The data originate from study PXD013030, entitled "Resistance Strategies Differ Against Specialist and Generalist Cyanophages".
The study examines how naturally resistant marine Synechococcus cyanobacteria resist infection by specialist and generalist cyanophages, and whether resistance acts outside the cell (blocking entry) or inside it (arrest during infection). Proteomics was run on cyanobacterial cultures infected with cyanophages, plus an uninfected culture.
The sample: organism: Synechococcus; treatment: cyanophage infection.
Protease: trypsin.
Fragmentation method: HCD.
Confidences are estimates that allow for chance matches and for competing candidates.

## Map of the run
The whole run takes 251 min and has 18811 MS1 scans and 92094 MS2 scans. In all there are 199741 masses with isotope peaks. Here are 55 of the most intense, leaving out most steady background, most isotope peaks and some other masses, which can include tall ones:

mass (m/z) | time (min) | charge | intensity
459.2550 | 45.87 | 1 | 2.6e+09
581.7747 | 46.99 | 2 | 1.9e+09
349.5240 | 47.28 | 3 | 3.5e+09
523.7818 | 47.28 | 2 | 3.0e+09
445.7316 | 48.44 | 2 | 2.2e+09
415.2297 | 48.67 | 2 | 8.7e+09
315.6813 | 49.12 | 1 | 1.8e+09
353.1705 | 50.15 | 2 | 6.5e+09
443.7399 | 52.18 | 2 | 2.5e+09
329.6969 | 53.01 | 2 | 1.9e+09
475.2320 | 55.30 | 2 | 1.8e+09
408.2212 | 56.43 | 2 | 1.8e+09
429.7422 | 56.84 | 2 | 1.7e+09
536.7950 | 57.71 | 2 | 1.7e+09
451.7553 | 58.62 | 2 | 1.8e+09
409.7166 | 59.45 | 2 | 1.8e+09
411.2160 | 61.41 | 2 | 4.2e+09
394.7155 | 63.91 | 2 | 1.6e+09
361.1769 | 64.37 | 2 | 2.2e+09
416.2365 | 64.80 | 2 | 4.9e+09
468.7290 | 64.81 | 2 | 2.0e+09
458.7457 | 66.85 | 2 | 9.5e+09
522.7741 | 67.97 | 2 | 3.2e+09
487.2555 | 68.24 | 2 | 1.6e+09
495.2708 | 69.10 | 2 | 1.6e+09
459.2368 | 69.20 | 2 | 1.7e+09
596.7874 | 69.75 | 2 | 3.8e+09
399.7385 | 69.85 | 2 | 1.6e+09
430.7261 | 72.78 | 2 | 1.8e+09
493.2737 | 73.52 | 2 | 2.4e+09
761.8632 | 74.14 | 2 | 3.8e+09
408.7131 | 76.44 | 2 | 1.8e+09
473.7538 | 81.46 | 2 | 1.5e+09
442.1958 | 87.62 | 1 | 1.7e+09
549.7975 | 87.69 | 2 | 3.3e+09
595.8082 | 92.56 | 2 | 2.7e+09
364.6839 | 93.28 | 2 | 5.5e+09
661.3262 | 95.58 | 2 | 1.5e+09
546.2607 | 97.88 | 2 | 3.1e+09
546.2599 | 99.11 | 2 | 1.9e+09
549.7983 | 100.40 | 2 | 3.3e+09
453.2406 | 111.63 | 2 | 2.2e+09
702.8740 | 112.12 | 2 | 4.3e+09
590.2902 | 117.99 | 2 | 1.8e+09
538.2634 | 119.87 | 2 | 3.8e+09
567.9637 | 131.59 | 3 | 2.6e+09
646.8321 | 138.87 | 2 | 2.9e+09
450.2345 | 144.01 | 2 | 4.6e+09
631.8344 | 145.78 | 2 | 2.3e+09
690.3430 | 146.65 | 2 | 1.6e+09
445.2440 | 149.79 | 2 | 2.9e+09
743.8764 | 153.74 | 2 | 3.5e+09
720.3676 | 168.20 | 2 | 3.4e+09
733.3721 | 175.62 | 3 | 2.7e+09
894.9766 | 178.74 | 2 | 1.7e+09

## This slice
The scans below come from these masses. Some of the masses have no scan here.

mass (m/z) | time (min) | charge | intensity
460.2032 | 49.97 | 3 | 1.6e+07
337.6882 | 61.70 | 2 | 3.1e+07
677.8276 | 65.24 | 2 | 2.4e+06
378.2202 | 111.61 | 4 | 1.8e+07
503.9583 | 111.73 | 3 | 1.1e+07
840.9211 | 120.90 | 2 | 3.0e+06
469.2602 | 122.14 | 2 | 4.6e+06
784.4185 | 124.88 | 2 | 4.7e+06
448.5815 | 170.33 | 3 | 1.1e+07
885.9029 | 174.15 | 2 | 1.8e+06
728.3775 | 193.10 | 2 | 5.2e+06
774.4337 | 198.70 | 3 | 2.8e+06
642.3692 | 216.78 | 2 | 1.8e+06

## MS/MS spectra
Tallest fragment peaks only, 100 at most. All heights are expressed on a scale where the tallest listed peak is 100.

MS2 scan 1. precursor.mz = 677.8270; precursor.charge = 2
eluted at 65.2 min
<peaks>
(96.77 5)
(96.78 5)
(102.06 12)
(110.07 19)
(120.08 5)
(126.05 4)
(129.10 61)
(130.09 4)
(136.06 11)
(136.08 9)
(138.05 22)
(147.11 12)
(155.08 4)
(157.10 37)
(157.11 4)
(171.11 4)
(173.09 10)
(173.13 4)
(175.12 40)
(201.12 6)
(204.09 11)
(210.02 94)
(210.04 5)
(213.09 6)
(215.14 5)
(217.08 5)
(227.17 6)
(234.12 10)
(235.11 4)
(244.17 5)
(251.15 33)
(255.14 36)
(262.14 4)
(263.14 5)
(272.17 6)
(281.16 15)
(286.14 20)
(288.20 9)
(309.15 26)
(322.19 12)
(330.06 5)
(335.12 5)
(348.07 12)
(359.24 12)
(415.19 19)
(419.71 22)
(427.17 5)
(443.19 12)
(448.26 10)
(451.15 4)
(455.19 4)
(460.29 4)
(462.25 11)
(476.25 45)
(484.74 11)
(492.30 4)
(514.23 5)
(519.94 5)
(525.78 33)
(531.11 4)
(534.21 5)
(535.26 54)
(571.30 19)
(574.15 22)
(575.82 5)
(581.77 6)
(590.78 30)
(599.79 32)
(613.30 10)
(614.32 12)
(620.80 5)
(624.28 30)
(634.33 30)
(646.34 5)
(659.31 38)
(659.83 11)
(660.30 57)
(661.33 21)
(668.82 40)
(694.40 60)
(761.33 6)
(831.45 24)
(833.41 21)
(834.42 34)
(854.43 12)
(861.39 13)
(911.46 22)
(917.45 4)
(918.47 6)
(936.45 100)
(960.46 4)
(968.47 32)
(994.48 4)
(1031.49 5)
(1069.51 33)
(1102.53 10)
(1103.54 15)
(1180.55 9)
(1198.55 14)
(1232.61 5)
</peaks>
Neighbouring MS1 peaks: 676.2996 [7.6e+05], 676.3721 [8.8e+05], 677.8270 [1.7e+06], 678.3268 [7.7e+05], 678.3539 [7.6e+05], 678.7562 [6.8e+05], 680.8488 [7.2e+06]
Best candidate: GVETGGC(+57.02)PHTAIR (confident, 99%)
Explained peaks:
| m/z | ion |
|---|---|
| 102.06 | imm E |
| 110.07 | imm H |
| 129.10 | a2+ |
| 157.10 | b2+ |
| 157.11 | y1-H2O+ |
| 175.12 | y1+ |
| 286.14 | b3+ |
| 288.20 | y2+ |
| 359.24 | y3+ |
| 460.29 | y4+ |
| 484.74 | y9++ |
| 535.26 | y10++ |
| 581.77 | b12-H2O++ |
| 590.78 | b12++ |
| 599.79 | y11++ |
| 668.82 | precursor-H2O++ |
| 694.40 | y6+ |
| 854.43 | y7+ |
| 911.46 | y8+ |
| 968.47 | y9+ |
| 1069.51 | y10+ |
| 1180.55 | b12+ |
| 1198.55 | y11+ |

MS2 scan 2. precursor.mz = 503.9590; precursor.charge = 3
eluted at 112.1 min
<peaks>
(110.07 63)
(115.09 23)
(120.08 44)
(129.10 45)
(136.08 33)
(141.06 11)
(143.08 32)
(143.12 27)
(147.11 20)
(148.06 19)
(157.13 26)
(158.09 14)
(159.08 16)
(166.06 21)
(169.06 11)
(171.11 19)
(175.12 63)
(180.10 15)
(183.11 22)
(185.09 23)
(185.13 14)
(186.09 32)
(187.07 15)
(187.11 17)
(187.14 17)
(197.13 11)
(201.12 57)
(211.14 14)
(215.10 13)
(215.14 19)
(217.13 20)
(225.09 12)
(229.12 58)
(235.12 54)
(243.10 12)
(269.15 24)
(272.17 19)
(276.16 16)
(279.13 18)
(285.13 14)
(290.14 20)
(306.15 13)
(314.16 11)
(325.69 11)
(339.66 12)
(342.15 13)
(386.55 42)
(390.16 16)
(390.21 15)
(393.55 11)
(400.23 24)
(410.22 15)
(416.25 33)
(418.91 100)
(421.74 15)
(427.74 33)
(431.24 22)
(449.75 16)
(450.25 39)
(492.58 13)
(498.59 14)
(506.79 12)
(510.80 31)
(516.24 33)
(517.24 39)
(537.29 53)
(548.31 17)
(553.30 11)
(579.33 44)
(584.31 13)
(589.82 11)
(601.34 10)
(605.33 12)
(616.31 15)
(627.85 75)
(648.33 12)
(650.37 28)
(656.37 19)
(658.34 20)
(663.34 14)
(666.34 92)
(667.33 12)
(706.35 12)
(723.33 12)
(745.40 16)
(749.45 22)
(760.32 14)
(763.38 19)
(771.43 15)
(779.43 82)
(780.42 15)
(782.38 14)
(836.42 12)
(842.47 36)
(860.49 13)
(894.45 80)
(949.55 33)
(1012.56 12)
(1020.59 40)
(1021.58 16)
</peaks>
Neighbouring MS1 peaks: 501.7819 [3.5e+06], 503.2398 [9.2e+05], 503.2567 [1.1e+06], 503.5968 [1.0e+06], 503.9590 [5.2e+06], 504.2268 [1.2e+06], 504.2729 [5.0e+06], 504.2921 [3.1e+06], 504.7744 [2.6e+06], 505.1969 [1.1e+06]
Best candidate: AALPHASIVLHQPR (confident, 99%)
Explained peaks:
| m/z | ion |
|---|---|
| 110.07 | imm H |
| 115.09 | a2+ |
| 143.08 | b2+ |
| 158.09 | y1-NH3+ |
| 175.12 | y1+ |
| 269.15 | y4++ |
| 272.17 | y2+ |
| 306.15 | int(PHA) |
| 325.69 | y5++ |
| 400.23 | y3+ |
| 418.91 | y11+++ |
| 510.80 | y9++ |
| 537.29 | y4+ |
| 579.33 | y10++ |
| 605.33 | int(PHASIV) |
| 627.85 | y11++ |
| 650.37 | y5+ |
| 749.45 | y6+ |
| 860.49 | b9+ |
| 949.55 | y8+ |
| 1020.59 | y9+ |

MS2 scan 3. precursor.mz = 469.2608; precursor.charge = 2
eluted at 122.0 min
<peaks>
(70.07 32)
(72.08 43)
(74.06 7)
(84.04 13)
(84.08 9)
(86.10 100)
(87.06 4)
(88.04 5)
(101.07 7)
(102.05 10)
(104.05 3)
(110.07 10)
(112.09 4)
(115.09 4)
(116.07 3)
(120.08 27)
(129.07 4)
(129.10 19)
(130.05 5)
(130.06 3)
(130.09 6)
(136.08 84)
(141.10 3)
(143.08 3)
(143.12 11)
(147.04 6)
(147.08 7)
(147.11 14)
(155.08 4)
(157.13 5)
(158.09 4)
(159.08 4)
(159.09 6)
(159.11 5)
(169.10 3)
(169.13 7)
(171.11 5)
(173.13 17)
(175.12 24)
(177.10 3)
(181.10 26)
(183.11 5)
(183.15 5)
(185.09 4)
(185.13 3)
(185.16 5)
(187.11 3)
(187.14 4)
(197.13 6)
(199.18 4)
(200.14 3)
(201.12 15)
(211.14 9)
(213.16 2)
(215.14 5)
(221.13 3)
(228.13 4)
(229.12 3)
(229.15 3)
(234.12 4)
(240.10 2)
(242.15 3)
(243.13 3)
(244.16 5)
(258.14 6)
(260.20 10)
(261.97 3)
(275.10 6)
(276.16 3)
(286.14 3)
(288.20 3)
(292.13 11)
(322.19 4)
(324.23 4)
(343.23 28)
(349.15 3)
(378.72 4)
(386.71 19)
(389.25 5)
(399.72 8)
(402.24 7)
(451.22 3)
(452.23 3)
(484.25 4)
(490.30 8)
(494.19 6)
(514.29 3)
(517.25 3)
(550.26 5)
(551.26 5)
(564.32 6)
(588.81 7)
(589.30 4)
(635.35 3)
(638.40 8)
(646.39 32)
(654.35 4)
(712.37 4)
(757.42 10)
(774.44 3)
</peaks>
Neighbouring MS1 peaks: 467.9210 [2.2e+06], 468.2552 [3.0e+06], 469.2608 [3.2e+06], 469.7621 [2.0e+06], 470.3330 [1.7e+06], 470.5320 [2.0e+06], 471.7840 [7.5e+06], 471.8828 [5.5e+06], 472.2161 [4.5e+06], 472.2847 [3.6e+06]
Best candidate: YQGVFPVK (confident, 98%)
Explained peaks:
| m/z | ion |
|---|---|
| 70.07 | imm P |
| 72.08 | imm V |
| 84.04 | imm Q-NH3 |
| 84.08 | imm K-NH3 |
| 101.07 | imm Q |
| 120.08 | imm F |
| 129.10 | y1-H2O+ |
| 130.09 | y1-NH3+ |
| 136.08 | imm Y |
| 147.11 | y1+ |
| 229.15 | y2-NH3+ |
| 275.10 | b2-NH3+ |
| 292.13 | b2+ |
| 343.23 | y3+ |
| 349.15 | b3+ |
| 490.30 | y4+ |
| 646.39 | y6+ |
| 757.42 | y7-NH3+ |

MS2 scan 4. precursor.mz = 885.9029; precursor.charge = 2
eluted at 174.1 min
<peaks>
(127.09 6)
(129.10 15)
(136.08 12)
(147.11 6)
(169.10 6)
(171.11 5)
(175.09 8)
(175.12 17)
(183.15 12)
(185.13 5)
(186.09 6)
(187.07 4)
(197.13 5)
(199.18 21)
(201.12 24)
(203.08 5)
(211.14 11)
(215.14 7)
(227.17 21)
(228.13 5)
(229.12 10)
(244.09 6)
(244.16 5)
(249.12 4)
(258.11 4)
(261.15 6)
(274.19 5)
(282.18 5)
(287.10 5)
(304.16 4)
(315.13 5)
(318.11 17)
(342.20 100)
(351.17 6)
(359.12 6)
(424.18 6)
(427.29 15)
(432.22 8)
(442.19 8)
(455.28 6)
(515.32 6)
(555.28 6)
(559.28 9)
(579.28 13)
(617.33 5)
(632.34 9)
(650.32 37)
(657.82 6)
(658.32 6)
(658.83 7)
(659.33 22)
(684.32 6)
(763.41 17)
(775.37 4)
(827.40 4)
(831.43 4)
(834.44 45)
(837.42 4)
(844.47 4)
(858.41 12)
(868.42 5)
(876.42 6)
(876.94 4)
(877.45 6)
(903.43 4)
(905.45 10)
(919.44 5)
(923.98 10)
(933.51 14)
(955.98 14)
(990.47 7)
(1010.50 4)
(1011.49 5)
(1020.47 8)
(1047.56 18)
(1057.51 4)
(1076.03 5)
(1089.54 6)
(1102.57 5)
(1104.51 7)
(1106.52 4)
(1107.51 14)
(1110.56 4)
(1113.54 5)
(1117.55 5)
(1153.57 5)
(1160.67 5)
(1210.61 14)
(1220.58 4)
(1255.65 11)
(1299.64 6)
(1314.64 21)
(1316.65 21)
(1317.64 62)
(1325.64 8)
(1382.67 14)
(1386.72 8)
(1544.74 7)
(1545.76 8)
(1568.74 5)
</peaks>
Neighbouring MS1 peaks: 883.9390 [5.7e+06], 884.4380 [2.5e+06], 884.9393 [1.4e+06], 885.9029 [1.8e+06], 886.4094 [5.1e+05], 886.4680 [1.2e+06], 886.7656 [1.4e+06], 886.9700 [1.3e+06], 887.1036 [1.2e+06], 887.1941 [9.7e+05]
Best candidate: AMDAGDYNVAIAFQER (confident, 99%)
Explained peaks:
| m/z | ion |
|---|---|
| 136.08 | imm Y |
| 175.09 | a2+ |
| 175.12 | y1+ |
| 203.08 | b2+ |
| 244.09 | int(DAG) |
| 304.16 | y2+ |
| 318.11 | b3+ |
| 359.12 | int(DAGD) |
| 432.22 | y3+ |
| 579.28 | y4+ |
| 650.32 | y5+ |
| 763.41 | y6+ |
| 834.44 | y7+ |
| 933.51 | y8+ |
| 1047.56 | y9+ |
| 1210.61 | y10+ |
| 1325.64 | y11+ |
| 1382.67 | y12+ |
| 1568.74 | y14+ |

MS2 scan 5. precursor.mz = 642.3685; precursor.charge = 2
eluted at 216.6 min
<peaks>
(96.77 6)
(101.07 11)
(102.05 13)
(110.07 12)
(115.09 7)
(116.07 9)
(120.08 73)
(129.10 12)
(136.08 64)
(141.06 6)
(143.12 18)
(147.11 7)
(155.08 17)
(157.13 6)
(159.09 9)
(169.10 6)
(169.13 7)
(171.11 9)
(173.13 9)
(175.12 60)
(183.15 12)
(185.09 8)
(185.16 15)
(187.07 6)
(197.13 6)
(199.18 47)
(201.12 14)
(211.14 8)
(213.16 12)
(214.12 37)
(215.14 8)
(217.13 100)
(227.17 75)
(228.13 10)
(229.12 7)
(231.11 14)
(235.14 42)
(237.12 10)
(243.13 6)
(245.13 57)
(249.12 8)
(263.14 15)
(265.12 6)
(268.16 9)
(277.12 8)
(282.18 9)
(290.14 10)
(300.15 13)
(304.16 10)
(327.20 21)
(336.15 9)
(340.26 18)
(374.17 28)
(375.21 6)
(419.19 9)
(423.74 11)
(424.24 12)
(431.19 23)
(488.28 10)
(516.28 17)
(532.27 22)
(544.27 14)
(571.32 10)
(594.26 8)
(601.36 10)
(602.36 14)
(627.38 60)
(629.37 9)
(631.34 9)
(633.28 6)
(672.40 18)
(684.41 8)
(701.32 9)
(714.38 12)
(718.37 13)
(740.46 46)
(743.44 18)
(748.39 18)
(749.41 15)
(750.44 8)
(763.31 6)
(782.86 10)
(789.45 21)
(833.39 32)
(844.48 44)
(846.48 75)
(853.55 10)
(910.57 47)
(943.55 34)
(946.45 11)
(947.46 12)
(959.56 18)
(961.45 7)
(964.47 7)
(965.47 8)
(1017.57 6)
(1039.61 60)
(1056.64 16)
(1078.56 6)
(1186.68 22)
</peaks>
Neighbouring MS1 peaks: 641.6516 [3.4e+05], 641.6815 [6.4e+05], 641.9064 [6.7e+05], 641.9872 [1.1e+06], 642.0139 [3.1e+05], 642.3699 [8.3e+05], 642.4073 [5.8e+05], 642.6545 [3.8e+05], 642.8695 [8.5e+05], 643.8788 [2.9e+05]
Best candidate: PFEGILPILER (confident, 99%)
Explained peaks:
| m/z | ion |
|---|---|
| 102.05 | imm E |
| 120.08 | imm F |
| 175.12 | y1+ |
| 217.13 | a2+ |
| 245.13 | b2+ |
| 300.15 | int(EGI) |
| 304.16 | y2+ |
| 374.17 | b3+ |
| 431.19 | b4+ |
| 516.28 | a5+ |
| 544.27 | b5+ |
| 627.38 | y5+ |
| 740.46 | y6+ |
| 853.55 | y7+ |
| 910.57 | y8+ |
| 1039.61 | y9+ |
| 1186.68 | y10+ |

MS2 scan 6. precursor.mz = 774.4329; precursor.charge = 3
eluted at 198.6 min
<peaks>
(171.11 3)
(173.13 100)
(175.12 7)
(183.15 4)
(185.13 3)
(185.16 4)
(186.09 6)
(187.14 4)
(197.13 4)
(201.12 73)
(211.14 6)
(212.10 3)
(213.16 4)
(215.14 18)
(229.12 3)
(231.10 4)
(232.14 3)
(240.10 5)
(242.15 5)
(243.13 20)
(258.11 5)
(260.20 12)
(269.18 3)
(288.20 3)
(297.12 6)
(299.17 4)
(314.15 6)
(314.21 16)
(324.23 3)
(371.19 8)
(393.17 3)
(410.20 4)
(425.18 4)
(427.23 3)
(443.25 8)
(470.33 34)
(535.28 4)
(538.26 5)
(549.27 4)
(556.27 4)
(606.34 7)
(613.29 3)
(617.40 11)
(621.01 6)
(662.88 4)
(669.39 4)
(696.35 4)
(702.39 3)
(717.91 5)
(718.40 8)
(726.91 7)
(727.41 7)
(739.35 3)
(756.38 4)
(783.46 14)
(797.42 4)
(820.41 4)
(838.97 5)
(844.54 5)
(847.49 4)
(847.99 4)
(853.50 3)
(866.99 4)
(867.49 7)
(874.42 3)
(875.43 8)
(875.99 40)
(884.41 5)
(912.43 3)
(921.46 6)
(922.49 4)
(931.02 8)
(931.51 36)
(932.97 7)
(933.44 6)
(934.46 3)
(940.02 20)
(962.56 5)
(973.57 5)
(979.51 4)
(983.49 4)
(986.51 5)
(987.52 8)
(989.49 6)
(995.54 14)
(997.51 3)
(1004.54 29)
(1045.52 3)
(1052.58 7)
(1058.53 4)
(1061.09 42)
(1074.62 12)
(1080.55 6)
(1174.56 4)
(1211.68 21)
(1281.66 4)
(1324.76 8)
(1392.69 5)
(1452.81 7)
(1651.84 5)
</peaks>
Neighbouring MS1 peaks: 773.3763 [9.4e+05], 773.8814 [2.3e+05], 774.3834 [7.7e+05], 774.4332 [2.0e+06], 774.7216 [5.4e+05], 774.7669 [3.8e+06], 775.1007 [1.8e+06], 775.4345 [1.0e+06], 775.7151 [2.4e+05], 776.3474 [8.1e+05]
Best candidate: TVLEQGQIQIHTENIFPIIK (confident, 99%)
Explained peaks:
| m/z | ion |
|---|---|
| 173.13 | a2+ |
| 183.15 | int(PI-CO) |
| 185.16 | int(VL-CO) |
| 186.09 | int(QG) |
| 187.14 | y3++ |
| 201.12 | b2+ |
| 211.14 | int(PI) |
| 213.16 | int(VL) |
| 215.14 | int(LE-CO) |
| 231.10 | int(TE) |
| 240.10 | int(EQ-H2O) |
| 242.15 | int(QI) |
| 243.13 | int(LE) |
| 258.11 | int(EQ) |
| 260.20 | y2+ |
| 299.17 | int(GQI) |
| 314.15 | int(QGQ) |
| 314.21 | b3+ |
| 324.23 | int(PII) |
| 371.19 | int(LEQ) |
| 427.23 | int(QGQI) |
| 443.25 | b4+ |
| 470.33 | y4+ |
| 606.34 | y10++ |
| 617.40 | y5+ |
| 662.88 | y11++ |
| 717.91 | y12-H2O++ |
| 718.40 | y12-NH3++ |
| 726.91 | y12++ |
| 727.41 | y12++ M+1 |
| 739.35 | b7-NH3+ |
| 756.38 | b7+ |
| 783.46 | y13++ |
| 838.97 | y14-NH3++ |
| 844.54 | y7+ |
| 866.99 | y15-H2O++ |
| 867.49 | y15-NH3++ |
| 875.99 | y15++ |
| 931.02 | y16-H2O++ |
| 931.51 | y16-NH3++ |
| 940.02 | y16++ |
| 973.57 | y8+ |
| 995.54 | y17-H2O++ |
| 1004.54 | y17++ |
| 1052.58 | y18-NH3++ |
| 1061.09 | y18++ |
| 1074.62 | y9+ |
| 1211.68 | y10+ |
| 1324.76 | y11+ |
| 1452.81 | y12+ |

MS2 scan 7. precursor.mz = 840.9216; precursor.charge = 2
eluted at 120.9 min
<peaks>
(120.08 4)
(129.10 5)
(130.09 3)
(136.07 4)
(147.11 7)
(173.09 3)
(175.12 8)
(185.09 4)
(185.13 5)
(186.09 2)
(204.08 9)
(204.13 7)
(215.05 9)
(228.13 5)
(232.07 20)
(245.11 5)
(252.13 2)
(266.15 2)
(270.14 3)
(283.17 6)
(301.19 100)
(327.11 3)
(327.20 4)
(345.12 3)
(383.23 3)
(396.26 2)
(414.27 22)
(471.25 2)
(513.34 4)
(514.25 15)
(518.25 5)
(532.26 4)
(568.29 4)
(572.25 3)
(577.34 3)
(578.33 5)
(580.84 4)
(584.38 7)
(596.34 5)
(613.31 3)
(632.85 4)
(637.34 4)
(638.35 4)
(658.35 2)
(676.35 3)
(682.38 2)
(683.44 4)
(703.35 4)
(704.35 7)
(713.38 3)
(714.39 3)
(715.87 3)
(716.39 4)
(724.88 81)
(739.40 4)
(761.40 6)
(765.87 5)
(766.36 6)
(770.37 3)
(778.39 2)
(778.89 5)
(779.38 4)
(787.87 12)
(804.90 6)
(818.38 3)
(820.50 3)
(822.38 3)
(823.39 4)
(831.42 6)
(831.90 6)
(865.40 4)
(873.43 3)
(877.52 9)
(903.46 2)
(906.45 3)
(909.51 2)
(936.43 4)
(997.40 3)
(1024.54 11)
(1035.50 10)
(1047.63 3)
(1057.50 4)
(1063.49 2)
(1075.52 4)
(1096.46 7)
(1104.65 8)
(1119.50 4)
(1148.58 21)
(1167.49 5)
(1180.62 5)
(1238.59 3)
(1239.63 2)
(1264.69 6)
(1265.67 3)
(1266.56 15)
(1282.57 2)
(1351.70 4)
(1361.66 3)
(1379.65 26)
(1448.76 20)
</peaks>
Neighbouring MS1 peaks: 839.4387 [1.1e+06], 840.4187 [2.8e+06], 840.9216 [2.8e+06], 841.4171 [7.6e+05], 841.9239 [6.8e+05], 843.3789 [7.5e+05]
Best candidate: AC(+57.02)PSC(+57.02)GGLGHVAVLPGK at M+1 (confident, 99%)
Explained peaks:
| m/z | ion |
|---|---|
| 129.10 | y1-H2O+ |
| 130.09 | y1-NH3+ |
| 147.11 | y1+ |
| 185.09 | int(PS) |
| 204.08 | a2+ |
| 204.13 | y2+ |
| 228.13 | int(GGL) |
| 232.07 | b2+ |
| 283.17 | y3-H2O+ |
| 301.19 | y3+ |
| 327.11 | int(C(+57.02)PS-H2O) |
| 345.12 | int(C(+57.02)PS) |
| 396.26 | y4-H2O+ |
| 414.27 | y4+ |
| 513.34 | y5+ |
| 572.25 | int(PSC(+57.02)GGL) |
| 584.38 | y6+ |
| 632.85 | y13++ |
| 676.35 | y14++ |
| 683.44 | y7+ |
| 715.87 | y15-H2O++ |
| 724.88 | y15++ |
| 804.90 | y16++ |
| 820.50 | y8+ |
| 831.42 | precursor-H2O++ |
| 831.90 | precursor-NH3++ |
| 877.52 | y9+ |
| 997.40 | b10+ |
| 1047.63 | y11+ |
| 1096.46 | b11+ |
| 1104.65 | y12+ |
| 1167.49 | b12+ |
| 1264.69 | y13+ |
| 1266.56 | b13+ |
| 1351.70 | y14+ |
| 1379.65 | b14+ |
| 1448.76 | y15+ |

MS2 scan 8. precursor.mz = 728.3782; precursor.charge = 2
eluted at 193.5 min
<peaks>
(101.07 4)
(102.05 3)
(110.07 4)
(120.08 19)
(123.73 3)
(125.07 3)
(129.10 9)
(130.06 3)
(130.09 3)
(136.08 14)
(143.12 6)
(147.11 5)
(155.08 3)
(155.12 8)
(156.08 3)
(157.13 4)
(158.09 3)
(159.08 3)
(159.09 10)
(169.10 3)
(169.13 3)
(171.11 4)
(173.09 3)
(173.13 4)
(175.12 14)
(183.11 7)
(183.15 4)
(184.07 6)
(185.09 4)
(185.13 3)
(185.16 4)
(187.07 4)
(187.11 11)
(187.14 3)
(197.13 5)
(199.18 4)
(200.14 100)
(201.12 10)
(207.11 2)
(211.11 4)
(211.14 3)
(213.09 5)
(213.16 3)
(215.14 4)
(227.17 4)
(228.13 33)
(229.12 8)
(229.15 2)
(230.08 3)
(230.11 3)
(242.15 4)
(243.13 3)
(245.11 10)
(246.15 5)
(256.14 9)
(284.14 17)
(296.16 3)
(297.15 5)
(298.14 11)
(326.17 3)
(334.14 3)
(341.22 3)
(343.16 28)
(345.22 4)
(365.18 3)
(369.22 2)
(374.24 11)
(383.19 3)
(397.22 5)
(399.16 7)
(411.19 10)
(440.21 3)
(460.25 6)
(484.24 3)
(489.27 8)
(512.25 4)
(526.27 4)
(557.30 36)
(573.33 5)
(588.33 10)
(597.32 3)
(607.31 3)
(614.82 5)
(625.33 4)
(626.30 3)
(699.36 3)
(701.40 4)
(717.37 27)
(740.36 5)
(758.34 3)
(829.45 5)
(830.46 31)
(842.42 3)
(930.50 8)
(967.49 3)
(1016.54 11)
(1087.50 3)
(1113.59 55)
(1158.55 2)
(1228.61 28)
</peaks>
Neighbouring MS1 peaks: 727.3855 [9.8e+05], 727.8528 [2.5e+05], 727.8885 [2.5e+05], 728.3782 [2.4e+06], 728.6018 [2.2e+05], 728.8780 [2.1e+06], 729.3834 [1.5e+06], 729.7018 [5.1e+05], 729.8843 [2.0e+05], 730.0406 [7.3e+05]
Best candidate: (+57.02)-GLDPWIEVDGGLK (leaning, 65%); else none of these (doubtful, 35%)
Explained peaks:
| m/z | ion |
|---|---|
| 102.05 | imm E |
| 129.10 | y1-H2O+ |
| 130.09 | y1-NH3+ |
| 143.12 | int(GL-CO) |
| 147.11 | y1+ |
| 159.09 | imm W |
| 171.11 | int(GL) |
| 185.09 | int(DP-CO) |
| 200.14 | a2+ |
| 201.12 | int(LD-CO) |
| 213.09 | int(DP) |
| 215.14 | int(IE-CO) |
| 228.13 | b2+ |
| 229.12 | int(LD) |
| 230.08 | int(DGG) |
| 243.13 | int(IE) |
| 256.14 | int(PW-CO) |
| 284.14 | int(PW) |
| 326.17 | int(LDP) |
| 343.16 | b3+ |
| 374.24 | y4+ |
| 440.21 | b4+ |
| 489.27 | y5+ |
| 512.25 | int(LDPW) |
| 526.27 | int(PWIE) |
| 557.30 | y10++ |
| 588.33 | y6+ |
| 625.33 | int(PWIEV) |
| 626.30 | b5+ |
| 699.36 | y7-H2O+ |
| 717.37 | y7+ |
| 740.36 | int(PWIEVD) |
| 830.46 | y8+ |
| 1016.54 | y9+ |
| 1113.59 | y10+ |
| 1228.61 | y11+ |

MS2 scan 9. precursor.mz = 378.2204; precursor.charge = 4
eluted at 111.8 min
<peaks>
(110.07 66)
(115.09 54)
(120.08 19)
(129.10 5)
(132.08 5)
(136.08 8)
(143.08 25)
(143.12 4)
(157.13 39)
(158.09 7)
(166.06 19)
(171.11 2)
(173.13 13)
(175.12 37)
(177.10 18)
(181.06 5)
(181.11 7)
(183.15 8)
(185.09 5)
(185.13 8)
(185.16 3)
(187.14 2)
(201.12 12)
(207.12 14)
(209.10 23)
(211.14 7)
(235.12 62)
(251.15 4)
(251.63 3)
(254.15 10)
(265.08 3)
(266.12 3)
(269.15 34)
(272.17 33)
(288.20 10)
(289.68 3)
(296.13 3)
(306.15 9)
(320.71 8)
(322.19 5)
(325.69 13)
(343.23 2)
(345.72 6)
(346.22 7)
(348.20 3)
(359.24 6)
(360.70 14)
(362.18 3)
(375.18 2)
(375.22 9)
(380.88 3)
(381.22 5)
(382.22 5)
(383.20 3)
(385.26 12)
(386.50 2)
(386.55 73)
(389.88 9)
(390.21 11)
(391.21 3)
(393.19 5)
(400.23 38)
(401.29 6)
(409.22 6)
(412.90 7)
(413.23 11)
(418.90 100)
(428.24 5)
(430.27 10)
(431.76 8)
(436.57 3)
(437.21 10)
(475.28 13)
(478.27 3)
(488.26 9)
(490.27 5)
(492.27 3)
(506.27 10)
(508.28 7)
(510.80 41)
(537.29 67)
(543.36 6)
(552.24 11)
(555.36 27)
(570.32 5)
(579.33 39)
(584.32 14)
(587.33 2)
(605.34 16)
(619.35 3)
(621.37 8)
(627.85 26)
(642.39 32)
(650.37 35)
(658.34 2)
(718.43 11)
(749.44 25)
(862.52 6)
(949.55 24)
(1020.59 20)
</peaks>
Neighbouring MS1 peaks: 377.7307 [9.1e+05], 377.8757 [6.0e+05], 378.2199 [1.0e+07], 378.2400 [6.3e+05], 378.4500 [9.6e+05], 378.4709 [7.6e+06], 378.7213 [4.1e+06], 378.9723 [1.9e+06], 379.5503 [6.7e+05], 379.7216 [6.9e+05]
The same neutral mass as scan 2, at another charge and at about the same time. Recurring here: scan 2's y5++, y6+, y8+, y9+, y9++, y10++, y11++ and y11+++.
Best candidate: AALPHASIVLHQPR (confident, 99%)
Explained peaks:
| m/z | ion |
|---|---|
| 110.07 | imm H |
| 115.09 | a2+ |
| 143.08 | b2+ |
| 157.13 | int(AL-CO) |
| 158.09 | y1-NH3+ |
| 173.13 | int(SI-CO) |
| 175.12 | y1+ |
| 181.11 | int(HA-CO) |
| 183.15 | int(LP-CO) |
| 185.13 | int(AL) |
| 201.12 | int(SI) |
| 207.12 | int(PH-CO) |
| 209.10 | int(HA) |
| 211.14 | int(LP) |
| 235.12 | int(PH) |
| 251.15 | int(LH) |
| 266.12 | int(HQ) |
| 269.15 | y4++ |
| 272.17 | y2+ |
| 296.13 | int(HAS) |
| 306.15 | int(PHA) |
| 325.69 | y5++ |
| 348.20 | int(LPH) |
| 375.22 | y6++ |
| 381.22 | b8++ |
| 382.22 | y3-H2O+ |
| 383.20 | y3-NH3+ |
| 386.55 | y10+++ |
| 393.19 | int(PHAS) |
| 400.23 | y3+ |
| 409.22 | int(HASI) |
| 418.90 | y11+++ |
| 431.76 | y7++ |
| 475.28 | y8++ |
| 478.27 | int(VLHQ) |
| 490.27 | b5+ |
| 506.27 | int(PHASI) |
| 510.80 | y9++ |
| 537.29 | y4+ |
| 570.32 | y10-H2O++ |
| 579.33 | y10++ |
| 605.34 | int(PHASIV) |
| 627.85 | y11++ |
| 650.37 | y5+ |
| 749.44 | y6+ |
| 862.52 | y7+ |
| 949.55 | y8+ |
| 1020.59 | y9+ |

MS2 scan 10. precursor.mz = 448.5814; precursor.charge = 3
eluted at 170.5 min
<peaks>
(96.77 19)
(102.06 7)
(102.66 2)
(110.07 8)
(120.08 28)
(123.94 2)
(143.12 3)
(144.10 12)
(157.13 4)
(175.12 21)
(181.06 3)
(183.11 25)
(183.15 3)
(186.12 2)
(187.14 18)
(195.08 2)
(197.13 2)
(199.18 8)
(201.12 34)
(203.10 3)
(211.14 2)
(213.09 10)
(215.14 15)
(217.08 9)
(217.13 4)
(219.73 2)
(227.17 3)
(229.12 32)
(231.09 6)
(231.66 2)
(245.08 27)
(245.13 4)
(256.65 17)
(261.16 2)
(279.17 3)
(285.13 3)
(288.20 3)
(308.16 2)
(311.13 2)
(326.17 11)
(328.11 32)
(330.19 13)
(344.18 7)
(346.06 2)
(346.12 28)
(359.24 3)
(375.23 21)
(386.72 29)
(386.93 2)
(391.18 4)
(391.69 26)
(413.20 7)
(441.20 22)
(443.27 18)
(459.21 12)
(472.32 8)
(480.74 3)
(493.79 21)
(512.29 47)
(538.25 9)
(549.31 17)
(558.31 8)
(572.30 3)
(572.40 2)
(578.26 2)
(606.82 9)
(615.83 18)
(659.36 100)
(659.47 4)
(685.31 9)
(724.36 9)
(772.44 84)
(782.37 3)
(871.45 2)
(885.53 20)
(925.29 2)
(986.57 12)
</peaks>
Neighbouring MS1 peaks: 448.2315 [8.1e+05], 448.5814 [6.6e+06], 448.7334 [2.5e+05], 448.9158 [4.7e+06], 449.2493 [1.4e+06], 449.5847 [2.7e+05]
Best candidate: no peptide assigned

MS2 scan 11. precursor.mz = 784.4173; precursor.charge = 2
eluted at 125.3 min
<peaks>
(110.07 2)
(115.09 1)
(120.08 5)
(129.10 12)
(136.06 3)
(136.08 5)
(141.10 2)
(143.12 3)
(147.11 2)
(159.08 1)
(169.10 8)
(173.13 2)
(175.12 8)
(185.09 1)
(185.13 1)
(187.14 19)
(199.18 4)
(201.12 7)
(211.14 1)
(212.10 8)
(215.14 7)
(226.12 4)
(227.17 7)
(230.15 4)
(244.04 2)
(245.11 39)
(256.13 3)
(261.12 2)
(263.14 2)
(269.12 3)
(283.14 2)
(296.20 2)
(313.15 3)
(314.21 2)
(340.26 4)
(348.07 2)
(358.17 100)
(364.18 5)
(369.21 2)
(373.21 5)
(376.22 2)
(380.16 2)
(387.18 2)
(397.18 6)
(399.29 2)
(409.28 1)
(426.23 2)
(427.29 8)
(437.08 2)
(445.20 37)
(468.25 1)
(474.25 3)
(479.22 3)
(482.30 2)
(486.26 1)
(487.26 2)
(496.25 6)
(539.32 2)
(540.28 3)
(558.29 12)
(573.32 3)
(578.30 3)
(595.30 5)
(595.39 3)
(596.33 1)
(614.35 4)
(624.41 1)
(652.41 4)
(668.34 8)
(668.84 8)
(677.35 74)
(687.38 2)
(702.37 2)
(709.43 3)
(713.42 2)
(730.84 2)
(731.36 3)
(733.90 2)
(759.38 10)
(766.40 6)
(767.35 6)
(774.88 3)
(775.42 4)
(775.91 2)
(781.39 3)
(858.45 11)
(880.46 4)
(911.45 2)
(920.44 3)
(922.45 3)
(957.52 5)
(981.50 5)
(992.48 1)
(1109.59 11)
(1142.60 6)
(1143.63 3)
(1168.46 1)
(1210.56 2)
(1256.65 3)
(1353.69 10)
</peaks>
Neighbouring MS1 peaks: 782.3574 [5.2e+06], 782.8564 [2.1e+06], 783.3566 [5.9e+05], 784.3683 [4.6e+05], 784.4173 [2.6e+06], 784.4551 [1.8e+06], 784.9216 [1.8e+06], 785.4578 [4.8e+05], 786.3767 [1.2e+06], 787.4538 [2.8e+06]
Best candidate: TLPNGQVVGEVTKPE (confident, 99%)
Explained peaks:
| m/z | ion |
|---|---|
| 187.14 | a2+ |
| 215.14 | b2+ |
| 245.11 | y2+ |
| 269.12 | int(PNG) |
| 373.21 | y3+ |
| 387.18 | int(GEVT) |
| 397.18 | int(PNGQ) |
| 426.23 | b4+ |
| 474.25 | y4+ |
| 496.25 | int(PNGQV) |
| 573.32 | y5+ |
| 668.34 | y13-H2O++ |
| 668.84 | y13-NH3++ |
| 677.35 | y13++ |
| 702.37 | y6+ |
| 733.90 | y14++ |
| 759.38 | y7+ |
| 775.42 | precursor-H2O++ |
| 775.91 | precursor-NH3++ |
| 858.45 | y8+ |
| 957.52 | y9+ |
| 1142.60 | y11+ |
| 1256.65 | y12+ |
| 1353.69 | y13+ |

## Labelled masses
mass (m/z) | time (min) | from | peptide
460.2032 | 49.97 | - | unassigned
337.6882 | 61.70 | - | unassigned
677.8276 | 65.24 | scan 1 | GVETGGC(+57.02)PHTAIR
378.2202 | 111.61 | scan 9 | AALPHASIVLHQPR
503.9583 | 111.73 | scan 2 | AALPHASIVLHQPR
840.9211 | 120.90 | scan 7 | AC(+57.02)PSC(+57.02)GGLGHVAVLPGK at M+1
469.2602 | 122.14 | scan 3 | YQGVFPVK
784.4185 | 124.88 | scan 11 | TLPNGQVVGEVTKPE
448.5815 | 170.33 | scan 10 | unassigned
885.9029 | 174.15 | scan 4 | AMDAGDYNVAIAFQER
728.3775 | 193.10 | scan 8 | (+57.02)-GLDPWIEVDGGLK (uncertain)
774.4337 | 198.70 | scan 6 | TVLEQGQIQIHTENIFPIIK
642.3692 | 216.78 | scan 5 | PFEGILPILER